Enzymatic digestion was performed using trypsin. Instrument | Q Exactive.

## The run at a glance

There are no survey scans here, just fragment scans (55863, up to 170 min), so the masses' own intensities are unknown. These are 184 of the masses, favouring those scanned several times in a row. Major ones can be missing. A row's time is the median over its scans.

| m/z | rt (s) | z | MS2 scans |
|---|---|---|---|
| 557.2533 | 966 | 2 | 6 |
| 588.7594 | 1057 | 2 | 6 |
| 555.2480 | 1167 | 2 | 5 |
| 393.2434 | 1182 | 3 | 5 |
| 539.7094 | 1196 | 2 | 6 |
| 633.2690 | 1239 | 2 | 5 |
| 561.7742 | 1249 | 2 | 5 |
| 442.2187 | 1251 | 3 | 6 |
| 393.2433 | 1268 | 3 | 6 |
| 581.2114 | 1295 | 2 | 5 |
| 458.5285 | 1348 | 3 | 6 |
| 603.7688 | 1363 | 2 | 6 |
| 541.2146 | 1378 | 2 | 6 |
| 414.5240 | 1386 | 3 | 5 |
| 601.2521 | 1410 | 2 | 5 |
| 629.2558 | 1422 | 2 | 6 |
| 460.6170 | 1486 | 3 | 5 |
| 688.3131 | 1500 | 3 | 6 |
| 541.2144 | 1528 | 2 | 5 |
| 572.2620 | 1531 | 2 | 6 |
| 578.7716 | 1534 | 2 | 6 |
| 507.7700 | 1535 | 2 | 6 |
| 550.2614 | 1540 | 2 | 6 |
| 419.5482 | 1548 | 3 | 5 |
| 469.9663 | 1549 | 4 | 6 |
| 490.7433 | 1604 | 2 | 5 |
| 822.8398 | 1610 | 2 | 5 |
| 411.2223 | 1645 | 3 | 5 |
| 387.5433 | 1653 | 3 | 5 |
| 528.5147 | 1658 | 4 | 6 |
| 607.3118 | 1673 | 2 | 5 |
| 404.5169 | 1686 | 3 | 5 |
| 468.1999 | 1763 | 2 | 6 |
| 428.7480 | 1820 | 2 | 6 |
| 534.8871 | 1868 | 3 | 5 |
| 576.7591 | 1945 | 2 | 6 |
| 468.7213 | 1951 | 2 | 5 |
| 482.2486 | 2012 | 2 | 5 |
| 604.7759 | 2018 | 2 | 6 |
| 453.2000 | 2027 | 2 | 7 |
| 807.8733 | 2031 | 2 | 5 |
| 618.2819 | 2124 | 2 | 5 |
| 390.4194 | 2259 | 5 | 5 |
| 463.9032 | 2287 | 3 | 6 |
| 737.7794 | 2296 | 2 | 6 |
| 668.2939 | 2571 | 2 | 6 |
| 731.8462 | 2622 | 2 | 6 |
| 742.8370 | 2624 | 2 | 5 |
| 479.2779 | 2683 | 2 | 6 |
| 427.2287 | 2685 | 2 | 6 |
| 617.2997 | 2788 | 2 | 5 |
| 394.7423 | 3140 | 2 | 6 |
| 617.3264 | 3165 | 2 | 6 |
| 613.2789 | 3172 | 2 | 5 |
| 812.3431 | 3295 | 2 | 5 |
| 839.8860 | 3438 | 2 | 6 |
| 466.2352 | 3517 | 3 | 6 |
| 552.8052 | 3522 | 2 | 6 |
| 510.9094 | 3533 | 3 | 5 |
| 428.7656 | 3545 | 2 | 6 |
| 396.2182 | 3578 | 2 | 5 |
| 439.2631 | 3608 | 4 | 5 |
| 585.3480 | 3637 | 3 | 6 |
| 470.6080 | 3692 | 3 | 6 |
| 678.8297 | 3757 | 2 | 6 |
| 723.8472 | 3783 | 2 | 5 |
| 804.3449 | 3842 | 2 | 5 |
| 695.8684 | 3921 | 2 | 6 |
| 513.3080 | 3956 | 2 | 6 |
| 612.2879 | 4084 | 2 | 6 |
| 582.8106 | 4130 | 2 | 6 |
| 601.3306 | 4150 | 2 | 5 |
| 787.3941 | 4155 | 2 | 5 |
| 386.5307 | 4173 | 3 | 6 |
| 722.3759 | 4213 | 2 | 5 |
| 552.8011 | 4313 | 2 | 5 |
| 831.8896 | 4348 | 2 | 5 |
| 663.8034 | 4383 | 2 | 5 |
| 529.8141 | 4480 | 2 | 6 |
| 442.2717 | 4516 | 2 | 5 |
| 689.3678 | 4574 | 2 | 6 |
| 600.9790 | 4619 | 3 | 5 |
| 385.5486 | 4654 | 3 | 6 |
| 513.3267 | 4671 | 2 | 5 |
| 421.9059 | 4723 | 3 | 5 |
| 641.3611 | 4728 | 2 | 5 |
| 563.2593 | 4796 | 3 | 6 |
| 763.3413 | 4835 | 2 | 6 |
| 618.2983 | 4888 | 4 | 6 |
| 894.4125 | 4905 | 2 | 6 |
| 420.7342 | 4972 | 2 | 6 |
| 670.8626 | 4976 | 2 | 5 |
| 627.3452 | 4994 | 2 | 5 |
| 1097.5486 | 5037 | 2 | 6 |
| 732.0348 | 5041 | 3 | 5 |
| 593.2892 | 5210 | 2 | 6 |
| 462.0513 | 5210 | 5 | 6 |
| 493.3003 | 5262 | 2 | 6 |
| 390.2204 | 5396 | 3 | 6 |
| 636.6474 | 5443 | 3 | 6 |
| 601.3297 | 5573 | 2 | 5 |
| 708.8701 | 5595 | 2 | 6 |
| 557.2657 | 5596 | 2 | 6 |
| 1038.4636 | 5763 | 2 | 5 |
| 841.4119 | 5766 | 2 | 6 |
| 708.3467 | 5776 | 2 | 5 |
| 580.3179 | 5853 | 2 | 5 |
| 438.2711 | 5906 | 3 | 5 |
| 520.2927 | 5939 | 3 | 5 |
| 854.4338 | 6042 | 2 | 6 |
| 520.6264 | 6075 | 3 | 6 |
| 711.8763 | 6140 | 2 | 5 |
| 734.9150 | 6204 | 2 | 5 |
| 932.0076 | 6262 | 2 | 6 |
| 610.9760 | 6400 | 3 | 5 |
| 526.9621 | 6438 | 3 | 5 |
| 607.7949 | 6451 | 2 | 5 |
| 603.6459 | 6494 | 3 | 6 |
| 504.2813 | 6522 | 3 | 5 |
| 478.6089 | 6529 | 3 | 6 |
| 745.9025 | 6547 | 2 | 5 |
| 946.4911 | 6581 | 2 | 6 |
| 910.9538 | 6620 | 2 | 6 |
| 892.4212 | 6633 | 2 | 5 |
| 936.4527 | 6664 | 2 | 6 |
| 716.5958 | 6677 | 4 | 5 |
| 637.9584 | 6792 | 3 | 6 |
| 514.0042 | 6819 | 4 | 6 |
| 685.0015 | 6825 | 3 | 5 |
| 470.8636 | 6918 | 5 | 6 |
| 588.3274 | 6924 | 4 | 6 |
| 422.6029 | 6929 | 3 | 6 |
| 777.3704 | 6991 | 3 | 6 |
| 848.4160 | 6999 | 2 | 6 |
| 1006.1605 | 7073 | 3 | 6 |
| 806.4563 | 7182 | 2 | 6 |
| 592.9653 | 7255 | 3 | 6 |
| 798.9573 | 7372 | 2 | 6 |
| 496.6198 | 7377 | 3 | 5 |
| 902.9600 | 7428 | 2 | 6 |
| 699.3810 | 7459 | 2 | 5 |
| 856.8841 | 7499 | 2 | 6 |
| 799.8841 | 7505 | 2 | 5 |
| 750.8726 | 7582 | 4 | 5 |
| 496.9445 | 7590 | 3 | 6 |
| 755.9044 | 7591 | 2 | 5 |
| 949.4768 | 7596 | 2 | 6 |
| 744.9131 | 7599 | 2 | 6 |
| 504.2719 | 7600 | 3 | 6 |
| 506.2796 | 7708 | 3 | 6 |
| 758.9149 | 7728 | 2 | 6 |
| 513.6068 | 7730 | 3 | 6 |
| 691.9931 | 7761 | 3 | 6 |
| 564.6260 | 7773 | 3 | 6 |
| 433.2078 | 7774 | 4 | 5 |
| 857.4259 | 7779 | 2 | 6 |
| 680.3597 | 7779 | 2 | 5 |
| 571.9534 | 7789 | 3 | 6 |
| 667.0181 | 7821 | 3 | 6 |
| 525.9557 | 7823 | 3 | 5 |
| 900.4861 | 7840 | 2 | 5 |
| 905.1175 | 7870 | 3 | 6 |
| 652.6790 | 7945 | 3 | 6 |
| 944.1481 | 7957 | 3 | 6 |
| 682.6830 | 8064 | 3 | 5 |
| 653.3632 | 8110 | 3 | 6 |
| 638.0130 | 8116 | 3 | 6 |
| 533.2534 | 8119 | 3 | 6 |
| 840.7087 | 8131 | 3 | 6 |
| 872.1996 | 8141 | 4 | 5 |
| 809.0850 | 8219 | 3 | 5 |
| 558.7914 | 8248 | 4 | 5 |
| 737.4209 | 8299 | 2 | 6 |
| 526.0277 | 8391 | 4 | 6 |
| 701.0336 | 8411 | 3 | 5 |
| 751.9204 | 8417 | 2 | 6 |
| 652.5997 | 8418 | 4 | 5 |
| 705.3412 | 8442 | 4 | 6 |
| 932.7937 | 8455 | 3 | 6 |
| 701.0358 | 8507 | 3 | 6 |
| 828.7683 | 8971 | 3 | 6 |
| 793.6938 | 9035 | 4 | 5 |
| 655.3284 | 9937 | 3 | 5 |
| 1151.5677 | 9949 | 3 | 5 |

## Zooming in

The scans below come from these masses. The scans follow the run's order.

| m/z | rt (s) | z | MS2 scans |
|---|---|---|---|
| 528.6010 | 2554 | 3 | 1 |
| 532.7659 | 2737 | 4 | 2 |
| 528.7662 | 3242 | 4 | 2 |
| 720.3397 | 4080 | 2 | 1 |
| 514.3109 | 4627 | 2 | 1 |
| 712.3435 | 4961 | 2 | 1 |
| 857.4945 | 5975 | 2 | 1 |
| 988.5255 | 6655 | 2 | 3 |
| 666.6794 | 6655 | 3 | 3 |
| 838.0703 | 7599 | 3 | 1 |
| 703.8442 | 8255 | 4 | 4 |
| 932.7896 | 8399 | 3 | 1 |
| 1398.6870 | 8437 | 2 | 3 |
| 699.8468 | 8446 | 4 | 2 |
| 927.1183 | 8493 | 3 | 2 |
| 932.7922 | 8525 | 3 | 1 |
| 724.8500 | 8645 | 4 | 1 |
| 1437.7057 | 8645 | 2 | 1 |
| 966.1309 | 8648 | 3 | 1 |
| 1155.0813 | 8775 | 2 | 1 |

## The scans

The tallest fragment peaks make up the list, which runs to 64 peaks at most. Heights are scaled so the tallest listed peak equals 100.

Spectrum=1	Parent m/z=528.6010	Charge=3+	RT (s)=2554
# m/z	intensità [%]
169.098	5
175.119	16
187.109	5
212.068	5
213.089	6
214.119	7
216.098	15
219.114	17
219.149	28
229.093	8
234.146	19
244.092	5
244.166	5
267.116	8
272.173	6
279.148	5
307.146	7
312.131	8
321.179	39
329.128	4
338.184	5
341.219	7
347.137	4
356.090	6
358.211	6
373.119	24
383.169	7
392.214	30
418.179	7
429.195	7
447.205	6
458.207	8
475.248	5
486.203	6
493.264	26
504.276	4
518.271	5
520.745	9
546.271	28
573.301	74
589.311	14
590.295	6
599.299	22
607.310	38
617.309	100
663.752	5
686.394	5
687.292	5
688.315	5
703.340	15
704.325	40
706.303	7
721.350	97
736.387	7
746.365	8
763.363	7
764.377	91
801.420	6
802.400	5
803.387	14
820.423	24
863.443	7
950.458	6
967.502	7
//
Peak assignments: [(169.098, "int SV-H2O"), (187.109, "int SV"), (214.119, "int VN"), (216.098, "int NT"), (219.114, "int AF"), (229.093, "int NN"), (234.146, "y2"), (321.179, "y3"), (392.214, "y4"), (418.179, "int AC[Carbamidomethyl]SV"), (429.195, "b4-H2O"), (447.205, "b4"), (475.248, "y5-H2O"), (493.264, "y5"), (546.271, "b5"), (599.299, "b6-H2O"), (607.310, "y6"), (617.309, "b6"), (703.340, "y7-H2O"), (704.325, "y7-NH3"), (721.350, "y7"), (736.387, "a7"), (746.365, "b7-H2O"), (764.377, "b7"), (802.400, "y8-H2O"), (803.387, "y8-NH3"), (820.423, "y8"), (863.443, "b8"), (950.458, "y9-NH3"), (967.502, "y9")]
Putative peptide: KAC[Carbamidomethyl]SVAFVNNTASSK - confident

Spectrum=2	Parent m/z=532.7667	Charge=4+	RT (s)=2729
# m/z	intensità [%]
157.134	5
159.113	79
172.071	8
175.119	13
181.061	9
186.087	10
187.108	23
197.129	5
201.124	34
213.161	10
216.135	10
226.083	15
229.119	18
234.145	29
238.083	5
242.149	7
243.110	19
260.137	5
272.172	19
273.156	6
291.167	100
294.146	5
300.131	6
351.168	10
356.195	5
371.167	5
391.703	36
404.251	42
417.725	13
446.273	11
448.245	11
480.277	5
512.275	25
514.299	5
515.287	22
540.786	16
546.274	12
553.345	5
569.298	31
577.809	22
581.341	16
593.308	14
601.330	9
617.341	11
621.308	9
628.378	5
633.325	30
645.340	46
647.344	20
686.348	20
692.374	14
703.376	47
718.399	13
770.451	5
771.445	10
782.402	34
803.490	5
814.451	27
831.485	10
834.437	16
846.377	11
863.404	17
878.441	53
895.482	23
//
Peak assignments: [(172.071, "int GN"), (186.087, "int QG"), (216.135, "y2-H2O"), (234.145, "y2"), (242.149, "int QI"), (243.110, "int NQ"), (273.156, "y3-H2O"), (291.167, "y3"), (300.131, "int GNQ"), (356.195, "int NQI"), (371.167, "int QGGQ"), (404.251, "y4"), (448.245, "b7 2+"), (512.275, "b8 2+"), (514.299, "y5-H2O"), (515.287, "y5-NH3"), (540.786, "b9 2+"), (546.274, "b4"), (569.298, "b10 2+"), (633.325, "b11 2+"), (686.348, "y7-NH3"), (703.376, "y7"), (831.485, "b7-CH4SO"), (846.377, "y8-NH3"), (863.404, "y8"), (895.482, "b7")]
Putative peptide: M[Oxidation]REILHVQGGQC[Carbamidomethyl]GNQIGSK - confident

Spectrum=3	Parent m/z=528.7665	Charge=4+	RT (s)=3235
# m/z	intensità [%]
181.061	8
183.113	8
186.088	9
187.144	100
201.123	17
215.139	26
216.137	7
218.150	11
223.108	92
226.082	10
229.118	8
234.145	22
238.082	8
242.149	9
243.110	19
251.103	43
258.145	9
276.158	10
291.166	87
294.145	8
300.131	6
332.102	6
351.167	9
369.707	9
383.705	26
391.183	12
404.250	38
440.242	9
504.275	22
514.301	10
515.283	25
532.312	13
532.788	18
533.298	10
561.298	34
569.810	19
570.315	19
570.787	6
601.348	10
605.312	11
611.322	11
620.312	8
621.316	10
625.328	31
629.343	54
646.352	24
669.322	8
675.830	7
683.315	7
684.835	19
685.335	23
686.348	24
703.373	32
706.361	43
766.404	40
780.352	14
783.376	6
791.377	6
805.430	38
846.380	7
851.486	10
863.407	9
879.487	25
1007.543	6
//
Compared with scan 2, the neutral mass is about 16.00 Da lighter. Shared peaks include scan 2's y2, y3, y4, y7 and y8. Shifted by that mass, divided by the ion's charge: scan 2's b7 to 879.487, b8 2+ to 504.275, b9 2+ to 532.788, b10 2+ to 561.298, b11 2+ to 625.328.
Peak assignments: [(216.137, "y2-H2O"), (234.145, "y2"), (243.110, "int QGG"), (258.145, "y5-NH3 2+"), (291.166, "y3"), (300.131, "int GNQ"), (332.102, "int C[Carbamidomethyl]GN"), (404.250, "y4"), (504.275, "b8 2+"), (514.301, "y5-H2O"), (515.283, "y5-NH3"), (532.312, "y5"), (532.788, "b9 2+"), (561.298, "b10 2+"), (625.328, "b11 2+"), (646.352, "y6"), (686.348, "y7-NH3"), (703.373, "y7"), (783.376, "y15-NH3 2+"), (846.380, "y8-NH3"), (851.486, "a7"), (863.407, "y8"), (879.487, "b7"), (1007.543, "b8")]
Putative peptide: MREILHVQGGQC[Carbamidomethyl]GNQIGSK - confident

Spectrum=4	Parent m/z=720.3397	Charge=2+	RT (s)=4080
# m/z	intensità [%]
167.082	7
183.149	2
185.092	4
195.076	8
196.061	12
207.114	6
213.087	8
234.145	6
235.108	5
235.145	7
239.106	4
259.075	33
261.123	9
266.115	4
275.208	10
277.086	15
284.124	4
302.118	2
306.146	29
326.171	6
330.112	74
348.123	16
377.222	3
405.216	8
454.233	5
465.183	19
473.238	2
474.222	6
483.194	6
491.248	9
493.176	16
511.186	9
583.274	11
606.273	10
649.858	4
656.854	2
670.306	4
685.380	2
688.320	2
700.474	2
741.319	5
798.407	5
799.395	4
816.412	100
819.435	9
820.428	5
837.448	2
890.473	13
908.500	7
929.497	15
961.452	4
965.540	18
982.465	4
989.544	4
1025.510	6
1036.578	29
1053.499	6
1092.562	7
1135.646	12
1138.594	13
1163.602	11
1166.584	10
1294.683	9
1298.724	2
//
Peak assignments: [(207.114, "int AY-CO"), (213.087, "b2-CH4SO"), (234.145, "y2"), (235.108, "int AY"), (259.075, "b2-H2O"), (277.086, "b2"), (284.124, "b3-CH4SO"), (326.171, "int PLD"), (330.112, "b3-H2O"), (348.123, "b3"), (454.233, "int PLDQ"), (473.238, "y4-H2O"), (474.222, "y4-NH3"), (483.194, "a4"), (491.248, "y4"), (493.176, "b4-H2O"), (511.186, "b4"), (583.274, "int PLDQE"), (606.273, "y5"), (670.306, "int PLDQES"), (798.407, "y7-H2O"), (799.395, "y7-NH3"), (816.412, "y7"), (929.497, "y8"), (1092.562, "y9"), (1163.602, "y10")]
Putative peptide: EM[Oxidation]AYIPLDQESK - confident

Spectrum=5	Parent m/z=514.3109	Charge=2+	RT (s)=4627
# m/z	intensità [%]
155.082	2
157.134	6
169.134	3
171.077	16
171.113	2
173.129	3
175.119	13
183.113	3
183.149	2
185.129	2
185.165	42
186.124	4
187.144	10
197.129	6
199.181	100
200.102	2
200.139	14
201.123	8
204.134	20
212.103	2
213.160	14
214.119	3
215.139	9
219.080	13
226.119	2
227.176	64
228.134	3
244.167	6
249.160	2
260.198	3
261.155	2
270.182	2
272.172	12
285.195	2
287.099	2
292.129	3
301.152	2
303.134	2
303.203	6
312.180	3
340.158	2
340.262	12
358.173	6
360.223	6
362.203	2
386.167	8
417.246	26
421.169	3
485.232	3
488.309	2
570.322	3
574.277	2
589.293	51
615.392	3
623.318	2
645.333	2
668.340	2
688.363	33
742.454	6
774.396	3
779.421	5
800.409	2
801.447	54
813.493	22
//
Peak assignments: [(185.165, "int LV-CO"), (186.124, "y2-H2O"), (199.181, "a2"), (204.134, "y2"), (213.160, "int LV"), (214.119, "int GGV"), (227.176, "b2"), (270.182, "int LVG"), (285.195, "y3-H2O"), (287.099, "int GDGG"), (303.203, "y3"), (340.262, "b3"), (360.223, "y4"), (417.246, "y5"), (589.293, "y7"), (688.363, "y8"), (801.447, "y9")]
Putative peptide: LLLVGDGGVGK - probable

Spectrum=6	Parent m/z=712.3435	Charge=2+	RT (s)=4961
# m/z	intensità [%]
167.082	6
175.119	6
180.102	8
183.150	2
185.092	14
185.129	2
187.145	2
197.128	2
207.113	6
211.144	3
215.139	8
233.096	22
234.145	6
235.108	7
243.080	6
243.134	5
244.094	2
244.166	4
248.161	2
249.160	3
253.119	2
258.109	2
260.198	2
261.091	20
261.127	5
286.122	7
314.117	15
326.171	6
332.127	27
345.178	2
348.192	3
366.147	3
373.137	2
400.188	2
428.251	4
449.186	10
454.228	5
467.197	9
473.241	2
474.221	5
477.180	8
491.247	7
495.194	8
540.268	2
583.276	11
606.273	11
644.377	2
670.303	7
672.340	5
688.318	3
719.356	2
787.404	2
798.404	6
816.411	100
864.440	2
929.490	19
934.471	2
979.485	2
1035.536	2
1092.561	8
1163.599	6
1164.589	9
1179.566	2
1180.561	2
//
Compared with scan 4, this peptide measures about 15.99 Da lighter. Shared peaks include that scan's y2, y4, y5, y7, y8, y9 and y10. Shifted by that mass: that scan's b2 to 261.091, b3 to 332.127, b4 to 495.194.
Peak assignments: [(183.150, "int IP-CO"), (207.113, "int AY-CO"), (211.144, "int IP"), (233.096, "a2"), (234.145, "y2"), (235.108, "int AY"), (243.080, "b2-H2O"), (244.094, "int DQ"), (258.109, "int QE"), (261.091, "b2"), (314.117, "b3-H2O"), (326.171, "int PLD"), (332.127, "b3"), (345.178, "y3-H2O"), (348.192, "int AYI"), (366.147, "int MAY"), (373.137, "int DQE"), (454.228, "int PLDQ"), (467.197, "a4"), (473.241, "y4-H2O"), (474.221, "y4-NH3"), (477.180, "b4-H2O"), (491.247, "y4"), (495.194, "b4"), (583.276, "int PLDQE"), (606.273, "y5"), (670.303, "int PLDQES"), (719.356, "y6"), (798.404, "y7-H2O"), (816.411, "y7"), (929.490, "y8"), (1092.561, "y9"), (1163.599, "y10")]
Putative peptide: EMAYIPLDQESK - confident

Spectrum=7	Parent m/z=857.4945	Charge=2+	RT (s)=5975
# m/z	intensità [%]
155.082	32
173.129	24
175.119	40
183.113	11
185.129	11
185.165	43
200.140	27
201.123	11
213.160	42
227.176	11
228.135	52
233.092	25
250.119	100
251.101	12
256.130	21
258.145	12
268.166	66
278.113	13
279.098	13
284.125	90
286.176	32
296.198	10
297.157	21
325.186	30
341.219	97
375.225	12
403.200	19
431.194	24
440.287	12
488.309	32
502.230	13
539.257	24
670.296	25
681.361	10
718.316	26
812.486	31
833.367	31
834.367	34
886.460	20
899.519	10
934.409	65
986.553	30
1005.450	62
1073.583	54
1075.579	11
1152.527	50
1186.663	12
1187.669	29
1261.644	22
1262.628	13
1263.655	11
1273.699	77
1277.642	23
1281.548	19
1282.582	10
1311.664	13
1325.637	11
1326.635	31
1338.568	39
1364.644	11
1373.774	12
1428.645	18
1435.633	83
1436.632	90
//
Peak assignments: [(185.165, "a2"), (213.160, "b2"), (258.145, "y2-H2O"), (375.225, "y3"), (488.309, "y4"), (812.486, "y7"), (899.519, "y8"), (986.553, "y9"), (1073.583, "y10"), (1186.663, "y11"), (1273.699, "y12")]
Putative peptide: LVEVSLSSSPQVLVEK - probable

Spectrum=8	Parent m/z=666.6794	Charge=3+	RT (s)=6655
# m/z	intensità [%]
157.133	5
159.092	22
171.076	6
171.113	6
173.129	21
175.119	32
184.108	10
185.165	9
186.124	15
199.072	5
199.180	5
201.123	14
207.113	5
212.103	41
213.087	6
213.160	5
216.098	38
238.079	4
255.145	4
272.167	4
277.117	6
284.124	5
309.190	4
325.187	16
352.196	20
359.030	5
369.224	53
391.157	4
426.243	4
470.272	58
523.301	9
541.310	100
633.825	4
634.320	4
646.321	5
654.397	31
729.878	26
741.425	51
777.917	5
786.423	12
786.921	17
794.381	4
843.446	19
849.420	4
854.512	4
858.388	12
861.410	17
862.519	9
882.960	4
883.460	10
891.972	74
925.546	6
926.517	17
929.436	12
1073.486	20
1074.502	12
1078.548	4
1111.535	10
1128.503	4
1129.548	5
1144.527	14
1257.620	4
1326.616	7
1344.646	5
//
Peak assignments: [(171.113, "int LG"), (173.129, "int LS-CO"), (175.119, "y1"), (184.108, "int NP-CO"), (199.072, "b2-NH3"), (201.123, "int LS"), (212.103, "int NP"), (213.087, "int PD"), (216.098, "b2"), (255.145, "y2-NH3"), (284.124, "int PDA"), (325.187, "int PNL"), (352.196, "y3-NH3"), (369.224, "y3"), (470.272, "y4"), (523.301, "y5-H2O"), (541.310, "y5"), (646.321, "int PNLGLE[Cation:Na]"), (654.397, "y6"), (729.878, "y14 2+"), (741.425, "y7"), (777.917, "y15-NH3 2+"), (786.423, "y15 2+"), (786.921, "y15 2+ M+1"), (843.446, "y16 2+"), (854.512, "y8"), (861.410, "b8"), (882.960, "y17-H2O 2+"), (883.460, "y17-NH3 2+"), (891.972, "y17 2+"), (925.546, "y9"), (1073.486, "b10"), (1144.527, "b11"), (1257.620, "b12"), (1326.616, "b13-H2O"), (1344.646, "b13")]
Putative peptide: TNPNLGLEPDALSLATPPR plus a sodium ion in place of a proton (+21.982 Da), site not determined - probable

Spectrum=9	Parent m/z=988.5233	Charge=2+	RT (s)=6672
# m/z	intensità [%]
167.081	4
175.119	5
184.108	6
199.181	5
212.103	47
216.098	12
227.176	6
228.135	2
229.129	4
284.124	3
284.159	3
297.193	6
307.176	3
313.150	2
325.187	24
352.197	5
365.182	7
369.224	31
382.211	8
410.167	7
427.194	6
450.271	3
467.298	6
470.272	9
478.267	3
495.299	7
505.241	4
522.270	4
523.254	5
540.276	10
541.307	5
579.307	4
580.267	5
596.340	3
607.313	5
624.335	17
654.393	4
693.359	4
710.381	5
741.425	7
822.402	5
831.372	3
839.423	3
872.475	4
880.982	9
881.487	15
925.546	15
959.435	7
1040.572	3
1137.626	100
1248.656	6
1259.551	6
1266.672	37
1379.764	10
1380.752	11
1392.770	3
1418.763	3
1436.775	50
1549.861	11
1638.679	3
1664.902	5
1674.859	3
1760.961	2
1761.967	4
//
Compared with scan 8, the neutral mass is about 21.98 Da lighter. Recurring here: scan 8's b2, y1, y3, y4, y5, y6, y7 and y9. Moved by the same mass, divided by the ion's charge: that scan's b8 to 839.423, y17 2+ to 880.982.
Peak assignments: [(175.119, "y1"), (184.108, "int NP-CO"), (212.103, "int NP"), (216.098, "b2"), (228.135, "int NL"), (284.124, "int PDA"), (313.150, "b3"), (325.187, "int PNL"), (352.197, "y3-NH3"), (369.224, "y3"), (382.211, "int PNLG"), (410.167, "b4-NH3"), (427.194, "b4"), (470.272, "y4"), (522.270, "b5-H2O"), (523.254, "b5-NH3"), (540.276, "b5"), (541.307, "y5"), (580.267, "b6-NH3"), (624.335, "int PNLGLE"), (654.393, "y6"), (693.359, "b7-NH3"), (710.381, "b7"), (741.425, "y7"), (822.402, "b8-NH3"), (839.423, "b8"), (872.475, "y17-NH3 2+"), (880.982, "y17 2+"), (881.487, "y17 2+ M+1"), (925.546, "y9"), (1040.572, "y10"), (1137.626, "y11"), (1248.656, "y12-H2O"), (1266.672, "y12"), (1379.764, "y13"), (1418.763, "y14-H2O"), (1436.775, "y14"), (1549.861, "y15"), (1760.961, "y17"), (1761.967, "y17 M+1")]
Putative peptide: TNPNLGLEPDALSLATPPR - confident

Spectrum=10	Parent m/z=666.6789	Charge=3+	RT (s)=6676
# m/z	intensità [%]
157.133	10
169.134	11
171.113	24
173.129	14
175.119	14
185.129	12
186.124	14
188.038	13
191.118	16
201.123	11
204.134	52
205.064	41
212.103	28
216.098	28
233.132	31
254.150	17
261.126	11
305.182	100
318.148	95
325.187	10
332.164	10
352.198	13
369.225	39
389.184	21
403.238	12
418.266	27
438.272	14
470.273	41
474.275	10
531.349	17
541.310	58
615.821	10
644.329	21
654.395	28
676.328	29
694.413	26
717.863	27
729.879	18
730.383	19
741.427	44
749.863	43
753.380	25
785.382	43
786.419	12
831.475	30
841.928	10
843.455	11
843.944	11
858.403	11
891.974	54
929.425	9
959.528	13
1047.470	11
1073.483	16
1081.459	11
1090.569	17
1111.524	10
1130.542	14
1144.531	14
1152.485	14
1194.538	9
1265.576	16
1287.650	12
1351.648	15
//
Same precursor as scan 8 and at about the same time. A modification may sit on another residue here, which would move the fragments between the two sites. The peaks in common include scan 8's y3, y4, y5, y6, y7, y14 2+, y15 2+ and y17 2+.
Peak assignments: [(175.119, "y1"), (216.098, "b2"), (325.187, "int PNL"), (352.198, "y3-NH3"), (369.225, "y3"), (470.273, "y4"), (541.310, "y5"), (654.395, "y6"), (729.879, "y14 2+"), (730.383, "y14 2+ M+1"), (741.427, "y7"), (786.419, "y15 2+"), (891.974, "y17 2+"), (1073.483, "b10"), (1144.531, "b11")]
Putative peptide: TNPNLGLEPDALSLATPPR plus a sodium ion in place of a proton (+21.982 Da), site not determined - probable

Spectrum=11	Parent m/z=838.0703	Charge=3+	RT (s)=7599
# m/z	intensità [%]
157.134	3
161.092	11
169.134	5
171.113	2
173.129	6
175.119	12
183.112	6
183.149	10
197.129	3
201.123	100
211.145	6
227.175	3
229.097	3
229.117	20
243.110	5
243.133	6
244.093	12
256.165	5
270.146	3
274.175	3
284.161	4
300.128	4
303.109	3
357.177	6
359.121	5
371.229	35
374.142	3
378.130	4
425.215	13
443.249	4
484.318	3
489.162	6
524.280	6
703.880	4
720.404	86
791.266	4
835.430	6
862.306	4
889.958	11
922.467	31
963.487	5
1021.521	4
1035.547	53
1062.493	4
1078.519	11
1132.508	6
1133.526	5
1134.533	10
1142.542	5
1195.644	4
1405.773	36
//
Peak assignments: [(169.134, "int PV-CO"), (175.119, "y1"), (183.149, "int PL-CO"), (197.129, "int PV"), (201.123, "a2"), (211.145, "int PL"), (229.117, "b2"), (243.110, "int NGA"), (244.093, "int QD"), (357.177, "b3"), (359.121, "int QDD"), (425.215, "y3"), (524.280, "y4"), (720.404, "y6"), (835.430, "y7"), (922.467, "y8"), (963.487, "y17 2+"), (1035.547, "y9"), (1078.519, "y19 2+"), (1142.542, "y20 2+")]
Putative peptide: DLQDDYM[Oxidation]NGAPLKISDPVVSYR - probable

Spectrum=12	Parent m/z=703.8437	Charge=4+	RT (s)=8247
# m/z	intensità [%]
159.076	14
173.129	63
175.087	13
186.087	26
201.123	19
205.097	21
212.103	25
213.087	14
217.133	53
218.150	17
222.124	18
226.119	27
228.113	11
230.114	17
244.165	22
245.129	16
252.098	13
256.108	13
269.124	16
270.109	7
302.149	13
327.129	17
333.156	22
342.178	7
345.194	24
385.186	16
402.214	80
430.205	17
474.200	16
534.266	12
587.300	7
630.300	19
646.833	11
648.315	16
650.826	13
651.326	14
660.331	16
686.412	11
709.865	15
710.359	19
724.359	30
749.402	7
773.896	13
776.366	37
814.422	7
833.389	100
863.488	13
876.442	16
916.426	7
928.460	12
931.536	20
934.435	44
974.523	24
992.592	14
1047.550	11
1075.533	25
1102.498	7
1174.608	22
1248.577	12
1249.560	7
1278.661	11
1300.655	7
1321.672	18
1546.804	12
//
Peak assignments: [(186.087, "int GAG"), (201.123, "y2-NH3"), (218.150, "y2"), (226.119, "b3"), (302.149, "int GPF"), (327.129, "int PDN"), (333.156, "int FGQ"), (402.214, "y3-H2O"), (430.205, "b5"), (474.200, "int PDNF"), (534.266, "y4"), (648.315, "y5"), (650.826, "b12 2+"), (651.326, "b12 2+ M+1"), (724.359, "b13 2+"), (776.366, "y7"), (833.389, "y8"), (974.523, "b9"), (1300.655, "b12")]
Putative peptide: AGPFGQLFRPDNFIFGQSGAGNNW[Oxidation]AK - possible

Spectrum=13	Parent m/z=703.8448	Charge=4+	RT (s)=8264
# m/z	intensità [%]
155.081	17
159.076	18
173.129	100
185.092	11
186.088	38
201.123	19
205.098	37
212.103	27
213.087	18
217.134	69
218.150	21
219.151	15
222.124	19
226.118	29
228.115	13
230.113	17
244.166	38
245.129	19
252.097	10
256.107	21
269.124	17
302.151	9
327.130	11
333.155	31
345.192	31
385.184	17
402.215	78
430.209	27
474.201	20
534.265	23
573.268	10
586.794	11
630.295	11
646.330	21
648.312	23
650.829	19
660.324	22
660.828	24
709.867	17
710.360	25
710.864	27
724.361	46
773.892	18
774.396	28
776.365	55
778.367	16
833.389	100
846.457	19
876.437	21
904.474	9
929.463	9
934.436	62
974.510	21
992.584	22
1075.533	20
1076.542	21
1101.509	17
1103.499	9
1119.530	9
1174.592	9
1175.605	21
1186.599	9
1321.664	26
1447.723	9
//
Peak assignments: [(186.088, "int GAG"), (201.123, "y2-NH3"), (218.150, "y2"), (226.118, "b3"), (302.151, "int GPF"), (327.130, "int PDN"), (333.155, "int FGQ"), (402.215, "y3-H2O"), (430.209, "b5"), (474.201, "int PDNF"), (534.265, "y4"), (648.312, "y5"), (650.829, "b12 2+"), (724.361, "b13 2+"), (776.365, "y7"), (833.389, "y8"), (974.510, "b9"), (1119.530, "y20-NH3 2+"), (1186.599, "b11"), (1447.723, "b13")]
Putative peptide: AGPFGQLFRPDNFIFGQSGAGNNW[Oxidation]AK - possible

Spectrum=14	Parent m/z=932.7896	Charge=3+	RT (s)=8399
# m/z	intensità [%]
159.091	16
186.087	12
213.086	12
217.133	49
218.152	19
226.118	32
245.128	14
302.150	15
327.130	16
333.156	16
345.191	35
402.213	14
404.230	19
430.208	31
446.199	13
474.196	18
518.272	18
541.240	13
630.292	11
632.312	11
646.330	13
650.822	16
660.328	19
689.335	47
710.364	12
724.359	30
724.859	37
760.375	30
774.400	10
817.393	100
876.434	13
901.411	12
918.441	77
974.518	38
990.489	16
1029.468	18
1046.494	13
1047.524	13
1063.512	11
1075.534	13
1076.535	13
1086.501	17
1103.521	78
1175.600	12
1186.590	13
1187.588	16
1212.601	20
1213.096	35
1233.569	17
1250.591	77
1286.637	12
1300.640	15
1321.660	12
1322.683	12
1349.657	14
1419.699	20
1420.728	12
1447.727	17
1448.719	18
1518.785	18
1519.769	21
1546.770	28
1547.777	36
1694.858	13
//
Peak assignments: [(159.091, "Imm-W"), (186.087, "int GAG"), (218.152, "y2"), (226.118, "b3"), (302.150, "int GPF"), (327.130, "int PDN"), (333.156, "int FGQ"), (402.213, "a5"), (404.230, "y3"), (430.208, "b5"), (474.196, "int PDNF"), (518.272, "y4"), (541.240, "b6-NH3"), (632.312, "y5"), (650.822, "b12 2+"), (689.335, "y6"), (724.359, "b13 2+"), (724.859, "b13 2+ M+1"), (760.375, "y7"), (817.393, "y8"), (974.518, "b9"), (990.489, "b18 2+"), (1063.512, "y19 2+"), (1186.590, "b11"), (1187.588, "b11 M+1"), (1212.601, "y22 2+"), (1213.096, "y22 2+ M+1"), (1300.640, "b12"), (1349.657, "y13")]
Putative peptide: AGPFGQLFRPDNFIFGQSGAGNNWAK - confident

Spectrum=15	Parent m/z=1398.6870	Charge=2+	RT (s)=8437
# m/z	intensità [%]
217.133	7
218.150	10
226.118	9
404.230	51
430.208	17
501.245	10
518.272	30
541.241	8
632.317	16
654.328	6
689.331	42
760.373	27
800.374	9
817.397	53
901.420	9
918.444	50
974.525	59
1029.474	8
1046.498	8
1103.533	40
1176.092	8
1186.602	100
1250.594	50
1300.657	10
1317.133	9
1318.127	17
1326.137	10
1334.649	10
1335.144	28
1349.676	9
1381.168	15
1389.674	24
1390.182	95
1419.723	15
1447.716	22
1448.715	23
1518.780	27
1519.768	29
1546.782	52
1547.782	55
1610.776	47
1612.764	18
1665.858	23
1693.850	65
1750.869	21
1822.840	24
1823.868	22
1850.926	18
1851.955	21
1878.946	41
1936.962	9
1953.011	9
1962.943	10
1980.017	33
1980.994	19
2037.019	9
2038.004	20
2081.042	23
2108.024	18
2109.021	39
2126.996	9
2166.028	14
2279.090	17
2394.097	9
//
Same neutral mass as scan 14, in a different charge state. The peaks in common include scan 14's y2, y3, y4, y5, y6, y7, y8 and y13.
Peak assignments: [(218.150, "y2"), (226.118, "b3"), (404.230, "y3"), (430.208, "b5"), (501.245, "y4-NH3"), (518.272, "y4"), (541.241, "b6-NH3"), (632.317, "y5"), (654.328, "b7-NH3"), (689.331, "y6"), (760.373, "y7"), (800.374, "y8-NH3"), (817.397, "y8"), (974.525, "b9"), (1186.602, "b11"), (1300.657, "b12"), (1317.133, "b25-NH3 2+"), (1326.137, "y24-NH3 2+"), (1334.649, "y24 2+"), (1335.144, "y24 2+ M+1"), (1349.676, "y13"), (1389.674, "parent-H2O 2+"), (1390.182, "parent-NH3 2+"), (1419.723, "a13"), (1447.716, "b13"), (1448.715, "b13 M+1"), (1610.776, "y15"), (1822.840, "y17"), (1962.943, "b18-NH3"), (2037.019, "b19"), (2108.024, "b20"), (2109.021, "y19-NH3"), (2279.090, "b22")]
Putative peptide: AGPFGQLFRPDNFIFGQSGAGNNWAK - confident

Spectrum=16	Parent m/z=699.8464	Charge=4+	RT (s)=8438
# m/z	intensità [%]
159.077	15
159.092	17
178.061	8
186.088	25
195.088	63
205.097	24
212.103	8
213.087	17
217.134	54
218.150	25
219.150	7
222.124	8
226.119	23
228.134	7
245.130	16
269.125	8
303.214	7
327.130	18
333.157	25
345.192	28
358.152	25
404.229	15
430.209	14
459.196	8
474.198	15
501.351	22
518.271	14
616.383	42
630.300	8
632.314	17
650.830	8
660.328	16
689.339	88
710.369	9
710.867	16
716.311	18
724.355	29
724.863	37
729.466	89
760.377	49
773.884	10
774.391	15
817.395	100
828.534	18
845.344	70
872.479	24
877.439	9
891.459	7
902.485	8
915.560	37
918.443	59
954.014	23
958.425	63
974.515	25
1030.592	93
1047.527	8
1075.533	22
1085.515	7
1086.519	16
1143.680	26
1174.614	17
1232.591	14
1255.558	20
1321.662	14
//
Same neutral mass as scan 15, in a different charge state and at about the same time. The peaks in common include that scan's b9, y2, y3, y4, y5, y6, y7 and y8.
Peak assignments: [(159.092, "Imm-W"), (186.088, "int GAG"), (218.150, "y2"), (226.119, "b3"), (327.130, "int PDN"), (333.157, "int FGQ"), (404.229, "y3"), (430.209, "b5"), (474.198, "int PDNF"), (518.271, "y4"), (632.314, "y5"), (650.830, "b12 2+"), (660.328, "y18 3+"), (689.339, "y6"), (724.355, "b13 2+"), (724.863, "b13 2+ M+1"), (760.377, "y7"), (817.395, "y8"), (974.515, "b9")]
Putative peptide: AGPFGQLFRPDNFIFGQSGAGNNWAK - confident

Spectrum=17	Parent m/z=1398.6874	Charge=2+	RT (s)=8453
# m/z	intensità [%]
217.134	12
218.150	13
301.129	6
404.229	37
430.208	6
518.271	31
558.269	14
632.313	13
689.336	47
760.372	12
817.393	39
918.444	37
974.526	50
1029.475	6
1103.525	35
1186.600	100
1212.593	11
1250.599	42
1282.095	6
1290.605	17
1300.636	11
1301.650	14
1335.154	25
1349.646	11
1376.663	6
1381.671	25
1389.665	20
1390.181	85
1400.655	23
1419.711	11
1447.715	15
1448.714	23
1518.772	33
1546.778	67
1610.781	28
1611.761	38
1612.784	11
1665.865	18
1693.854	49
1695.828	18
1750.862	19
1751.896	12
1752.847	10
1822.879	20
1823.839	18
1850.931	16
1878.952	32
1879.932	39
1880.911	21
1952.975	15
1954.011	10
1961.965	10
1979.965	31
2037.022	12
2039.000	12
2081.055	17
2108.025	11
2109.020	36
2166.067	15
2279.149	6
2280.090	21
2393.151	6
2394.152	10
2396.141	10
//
The same precursor as scan 15 and at about the same time. The peaks in common include scan 15's y4, y5, y6, y7, y8, y13, y15 and y17.
Peak assignments: [(218.150, "y2"), (301.129, "int NW"), (404.229, "y3"), (430.208, "b5"), (518.271, "y4"), (558.269, "b6"), (632.313, "y5"), (689.336, "y6"), (760.372, "y7"), (817.393, "y8"), (974.526, "b9"), (1186.600, "b11"), (1212.593, "y22 2+"), (1300.636, "b12"), (1301.650, "b12 M+1"), (1349.646, "y13"), (1389.665, "parent-H2O 2+"), (1390.181, "parent-NH3 2+"), (1419.711, "a13"), (1447.715, "b13"), (1448.714, "b13 M+1"), (1610.781, "y15"), (1822.879, "y17"), (1961.965, "b18-H2O"), (1979.965, "b18"), (2037.022, "b19"), (2108.025, "b20"), (2109.020, "y19-NH3"), (2393.151, "b23"), (2394.152, "b23 M+1")]
Putative peptide: AGPFGQLFRPDNFIFGQSGAGNNWAK - confident

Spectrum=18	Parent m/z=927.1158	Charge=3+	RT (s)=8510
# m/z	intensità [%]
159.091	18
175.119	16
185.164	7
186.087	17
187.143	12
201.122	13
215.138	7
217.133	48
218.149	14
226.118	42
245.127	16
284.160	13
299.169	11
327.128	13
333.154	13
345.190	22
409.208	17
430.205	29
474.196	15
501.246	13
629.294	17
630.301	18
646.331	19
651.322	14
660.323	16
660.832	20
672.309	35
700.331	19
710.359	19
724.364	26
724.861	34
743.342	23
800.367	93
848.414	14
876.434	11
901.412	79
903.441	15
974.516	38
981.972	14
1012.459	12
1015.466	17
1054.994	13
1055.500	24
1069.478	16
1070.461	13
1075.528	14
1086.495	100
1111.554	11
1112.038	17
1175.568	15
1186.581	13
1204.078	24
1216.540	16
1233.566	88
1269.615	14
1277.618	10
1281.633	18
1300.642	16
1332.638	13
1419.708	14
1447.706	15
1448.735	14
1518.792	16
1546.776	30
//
Relative to scan 14, the neutral mass is about 17.02 Da lighter. The peaks in common include that scan's b3, b5, b9, b11, b12, b13 2+ and y2. Shifted by that mass: that scan's y4 to 501.246, y6 to 672.309, y7 to 743.342, y8 to 800.367, y13 to 1332.638.
Peak assignments: [(159.091, "Imm-W"), (186.087, "int GAG"), (201.122, "y2-NH3"), (218.149, "y2"), (226.118, "b3"), (299.169, "int GQL"), (327.128, "int PDN"), (333.154, "int FGQ"), (430.205, "b5"), (474.196, "int PDNF"), (501.246, "y4"), (672.309, "y6"), (724.364, "b13 2+"), (724.861, "b13 2+ M+1"), (743.342, "y7"), (800.367, "y8"), (903.441, "y25 3+"), (974.516, "b9"), (981.972, "b18-NH3 2+"), (1015.466, "y10"), (1054.994, "y19 2+"), (1055.500, "y19 2+ M+1"), (1111.554, "y20 2+"), (1175.568, "y21 2+"), (1186.581, "b11"), (1204.078, "y22 2+"), (1277.618, "y23 2+"), (1300.642, "b12"), (1332.638, "y13"), (1419.708, "a13"), (1447.706, "b13")]
Putative peptide: AGPFGQLFRPDNFIFGQSGAGNN[Ammonia-loss]WAK - possible; AGPFGQLFRPDNFIFGQSGAGN[Ammonia-loss]NWAK - unlikely
The doubt is over which residue is modified.

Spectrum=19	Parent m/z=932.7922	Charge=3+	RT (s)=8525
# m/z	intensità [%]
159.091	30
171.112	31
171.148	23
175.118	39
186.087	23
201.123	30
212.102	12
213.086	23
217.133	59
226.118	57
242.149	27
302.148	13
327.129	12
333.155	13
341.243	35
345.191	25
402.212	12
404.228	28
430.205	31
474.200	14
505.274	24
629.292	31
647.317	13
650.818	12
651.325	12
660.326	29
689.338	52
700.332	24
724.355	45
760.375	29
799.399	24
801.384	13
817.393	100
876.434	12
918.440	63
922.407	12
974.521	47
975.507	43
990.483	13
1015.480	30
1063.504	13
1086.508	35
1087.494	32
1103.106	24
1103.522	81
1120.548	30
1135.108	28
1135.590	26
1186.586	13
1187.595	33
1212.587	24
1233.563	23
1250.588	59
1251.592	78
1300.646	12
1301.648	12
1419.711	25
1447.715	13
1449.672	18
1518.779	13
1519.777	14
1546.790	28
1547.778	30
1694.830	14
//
The same neutral mass as scan 16, in a different charge state. The peaks in common include that scan's b5, b9, b12 2+, b13 2+, y3, y6, y7 and y8.
Peak assignments: [(159.091, "Imm-W"), (186.087, "int GAG"), (201.123, "y2-NH3"), (226.118, "b3"), (302.148, "int GPF"), (327.129, "int PDN"), (333.155, "int FGQ"), (402.212, "a5"), (404.228, "y3"), (430.205, "b5"), (650.818, "b12 2+"), (651.325, "b12 2+ M+1"), (689.338, "y6"), (724.355, "b13 2+"), (760.375, "y7"), (801.384, "b8-NH3"), (817.393, "y8"), (974.521, "b9"), (990.483, "b18 2+"), (1063.504, "y19 2+"), (1186.586, "b11"), (1212.587, "y22 2+"), (1300.646, "b12"), (1301.648, "b12 M+1"), (1419.711, "a13"), (1447.715, "b13")]
Putative peptide: AGPFGQLFRPDNFIFGQSGAGNNWAK - probable

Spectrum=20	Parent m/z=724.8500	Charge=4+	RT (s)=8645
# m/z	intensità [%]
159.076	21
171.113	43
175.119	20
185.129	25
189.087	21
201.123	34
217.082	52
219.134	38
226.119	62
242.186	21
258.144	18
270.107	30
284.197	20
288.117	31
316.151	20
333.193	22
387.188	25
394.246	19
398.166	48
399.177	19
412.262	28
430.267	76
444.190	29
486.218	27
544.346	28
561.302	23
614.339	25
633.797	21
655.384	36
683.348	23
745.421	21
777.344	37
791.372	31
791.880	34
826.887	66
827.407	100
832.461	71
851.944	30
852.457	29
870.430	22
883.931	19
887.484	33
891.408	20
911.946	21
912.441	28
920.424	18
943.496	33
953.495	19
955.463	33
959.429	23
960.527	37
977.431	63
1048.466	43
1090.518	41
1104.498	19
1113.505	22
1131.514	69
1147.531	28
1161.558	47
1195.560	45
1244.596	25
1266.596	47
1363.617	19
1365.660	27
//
Peak assignments: no assignments
Putative peptide: no reliable match

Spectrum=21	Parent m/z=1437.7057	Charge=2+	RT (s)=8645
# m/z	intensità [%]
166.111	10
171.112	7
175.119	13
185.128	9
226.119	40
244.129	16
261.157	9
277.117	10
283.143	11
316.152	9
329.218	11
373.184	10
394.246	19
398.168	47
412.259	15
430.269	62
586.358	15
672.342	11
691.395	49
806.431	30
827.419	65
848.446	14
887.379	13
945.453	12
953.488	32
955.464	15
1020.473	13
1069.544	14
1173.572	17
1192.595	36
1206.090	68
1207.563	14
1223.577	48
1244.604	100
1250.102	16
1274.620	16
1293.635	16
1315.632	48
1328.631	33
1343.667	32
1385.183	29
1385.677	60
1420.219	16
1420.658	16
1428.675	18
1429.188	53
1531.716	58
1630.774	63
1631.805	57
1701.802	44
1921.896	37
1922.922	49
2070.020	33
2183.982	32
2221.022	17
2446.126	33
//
Peak assignments: [(171.112, "int GL"), (185.128, "int LA"), (226.119, "int PQ"), (244.129, "int DK"), (316.152, "int SEV"), (329.218, "b3"), (398.168, "int PQGD"), (412.259, "b4-H2O"), (430.269, "b4"), (691.395, "y7"), (806.431, "y8"), (827.419, "b8"), (953.488, "y9"), (1173.572, "y11"), (1206.090, "b23 2+"), (1244.604, "b12"), (1315.632, "b13"), (1328.631, "b26 2+"), (1343.667, "y13"), (1385.183, "b27 2+"), (1385.677, "b27 2+ M+1"), (1428.675, "parent-H2O 2+"), (1429.188, "parent-NH3 2+"), (1531.716, "b15"), (1630.774, "b16"), (1701.802, "b17"), (1921.896, "b19"), (2183.982, "b21")]
Putative peptide: KLSTPQGDC[Carbamidomethyl]SGLASEVAGYFDKVSSALS - probable

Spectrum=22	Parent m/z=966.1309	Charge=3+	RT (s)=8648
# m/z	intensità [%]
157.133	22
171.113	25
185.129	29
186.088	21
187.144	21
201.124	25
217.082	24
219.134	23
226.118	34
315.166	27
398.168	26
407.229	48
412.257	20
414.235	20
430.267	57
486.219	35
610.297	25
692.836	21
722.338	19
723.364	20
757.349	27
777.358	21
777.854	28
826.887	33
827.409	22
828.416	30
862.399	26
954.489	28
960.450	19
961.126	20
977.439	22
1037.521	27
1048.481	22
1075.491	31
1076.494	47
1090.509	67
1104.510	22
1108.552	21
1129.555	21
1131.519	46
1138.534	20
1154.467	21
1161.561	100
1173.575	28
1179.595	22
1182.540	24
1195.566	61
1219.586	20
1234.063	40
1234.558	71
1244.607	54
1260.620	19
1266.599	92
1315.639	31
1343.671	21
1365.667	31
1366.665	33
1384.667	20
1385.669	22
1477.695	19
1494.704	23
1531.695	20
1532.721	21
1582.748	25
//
Peak assignments: [(201.124, "y2-H2O"), (219.134, "y2"), (398.168, "int PQGD"), (412.257, "b4-H2O"), (430.267, "b4"), (692.836, "b14-H2O 2+"), (757.349, "b15-H2O 2+"), (826.887, "y16 2+"), (828.416, "y8"), (960.450, "parent-NH3 3+"), (1131.519, "b11"), (1138.534, "y10"), (1195.566, "y11"), (1234.063, "y24 2+"), (1234.558, "y24 2+ M+1"), (1244.607, "b12"), (1266.599, "y12"), (1315.639, "b13"), (1365.667, "y13"), (1366.665, "y13 M+1"), (1384.667, "b14-H2O"), (1385.669, "b14-H2O M+1"), (1477.695, "y14-NH3"), (1494.704, "y14"), (1531.695, "b15")]
Putative peptide: KLSTPQGDC[Carbamidomethyl]SGLASEVAGYFDKVSSALS + a sodium ion in place of a proton (+21.982 Da) (site open) - possible

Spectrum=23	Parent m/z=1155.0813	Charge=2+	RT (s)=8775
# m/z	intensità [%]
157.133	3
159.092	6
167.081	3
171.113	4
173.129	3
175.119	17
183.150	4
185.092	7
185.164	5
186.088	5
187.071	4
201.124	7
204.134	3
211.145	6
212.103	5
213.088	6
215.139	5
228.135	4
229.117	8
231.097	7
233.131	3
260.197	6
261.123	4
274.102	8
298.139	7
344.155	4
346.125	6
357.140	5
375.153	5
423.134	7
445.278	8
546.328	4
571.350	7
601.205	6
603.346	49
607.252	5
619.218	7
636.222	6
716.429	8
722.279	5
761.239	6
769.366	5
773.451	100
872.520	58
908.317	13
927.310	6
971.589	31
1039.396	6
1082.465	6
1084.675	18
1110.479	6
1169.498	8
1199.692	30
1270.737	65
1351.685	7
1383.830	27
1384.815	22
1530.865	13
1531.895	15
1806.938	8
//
Peak assignments: [(171.113, "int GL"), (186.088, "int GQ"), (187.071, "int GE"), (201.124, "int DL-CO"), (213.088, "int ET-H2O"), (228.135, "int GLG"), (229.117, "int DL"), (231.097, "int ET"), (260.197, "y2"), (274.102, "b3"), (344.155, "int GTGQ"), (346.125, "int TED"), (357.140, "b4-H2O"), (375.153, "b4"), (423.134, "int DC[Carbamidomethyl]F"), (445.278, "y4"), (546.328, "y5"), (601.205, "b6-H2O"), (603.346, "y6"), (619.218, "b6"), (716.429, "y7"), (761.239, "b7-H2O"), (773.451, "y8"), (872.520, "y9"), (908.317, "b8-H2O"), (971.589, "y10"), (1039.396, "b9"), (1084.675, "y11"), (1199.692, "y12"), (1270.737, "y13"), (1383.830, "y14"), (1530.865, "y15")]
Putative peptide: SGETEDC[Carbamidomethyl]FIADLVVGLGTGQIK - probable

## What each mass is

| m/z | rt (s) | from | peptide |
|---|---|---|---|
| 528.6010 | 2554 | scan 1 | KAC[Carbamidomethyl]SVAFVNNTASSK |
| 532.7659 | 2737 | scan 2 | M[Oxidation]REILHVQGGQC[Carbamidomethyl]GNQIGSK |
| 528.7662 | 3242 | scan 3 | MREILHVQGGQC[Carbamidomethyl]GNQIGSK |
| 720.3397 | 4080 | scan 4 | EM[Oxidation]AYIPLDQESK |
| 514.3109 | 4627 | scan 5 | LLLVGDGGVGK |
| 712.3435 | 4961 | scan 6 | EMAYIPLDQESK |
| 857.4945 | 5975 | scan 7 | LVEVSLSSSPQVLVEK |
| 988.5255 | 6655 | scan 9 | TNPNLGLEPDALSLATPPR |
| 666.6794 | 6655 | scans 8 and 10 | TNPNLGLEPDALSLATPPR + a sodium ion in place of a proton (+21.982 Da) (site open) |
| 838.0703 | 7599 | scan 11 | DLQDDYM[Oxidation]NGAPLKISDPVVSYR |
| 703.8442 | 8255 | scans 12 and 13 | AGPFGQLFRPDNFIFGQSGAGNNW[Oxidation]AK (only a guess) |
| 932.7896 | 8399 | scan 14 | AGPFGQLFRPDNFIFGQSGAGNNWAK |
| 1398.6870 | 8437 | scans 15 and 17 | AGPFGQLFRPDNFIFGQSGAGNNWAK |
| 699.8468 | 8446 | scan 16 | AGPFGQLFRPDNFIFGQSGAGNNWAK |
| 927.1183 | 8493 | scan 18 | AGPFGQLFRPDNFIFGQSGAGNN[Ammonia-loss]WAK (uncertain) |
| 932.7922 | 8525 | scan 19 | AGPFGQLFRPDNFIFGQSGAGNNWAK |
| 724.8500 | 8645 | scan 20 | unlabelled |
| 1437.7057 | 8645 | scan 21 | KLSTPQGDC[Carbamidomethyl]SGLASEVAGYFDKVSSALS |
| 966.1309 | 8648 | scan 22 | KLSTPQGDC[Carbamidomethyl]SGLASEVAGYFDKVSSALS with a sodium ion in place of a proton (+21.982 Da) (unlocalised) (only a guess) |
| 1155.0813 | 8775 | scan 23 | SGETEDC[Carbamidomethyl]FIADLVVGLGTGQIK |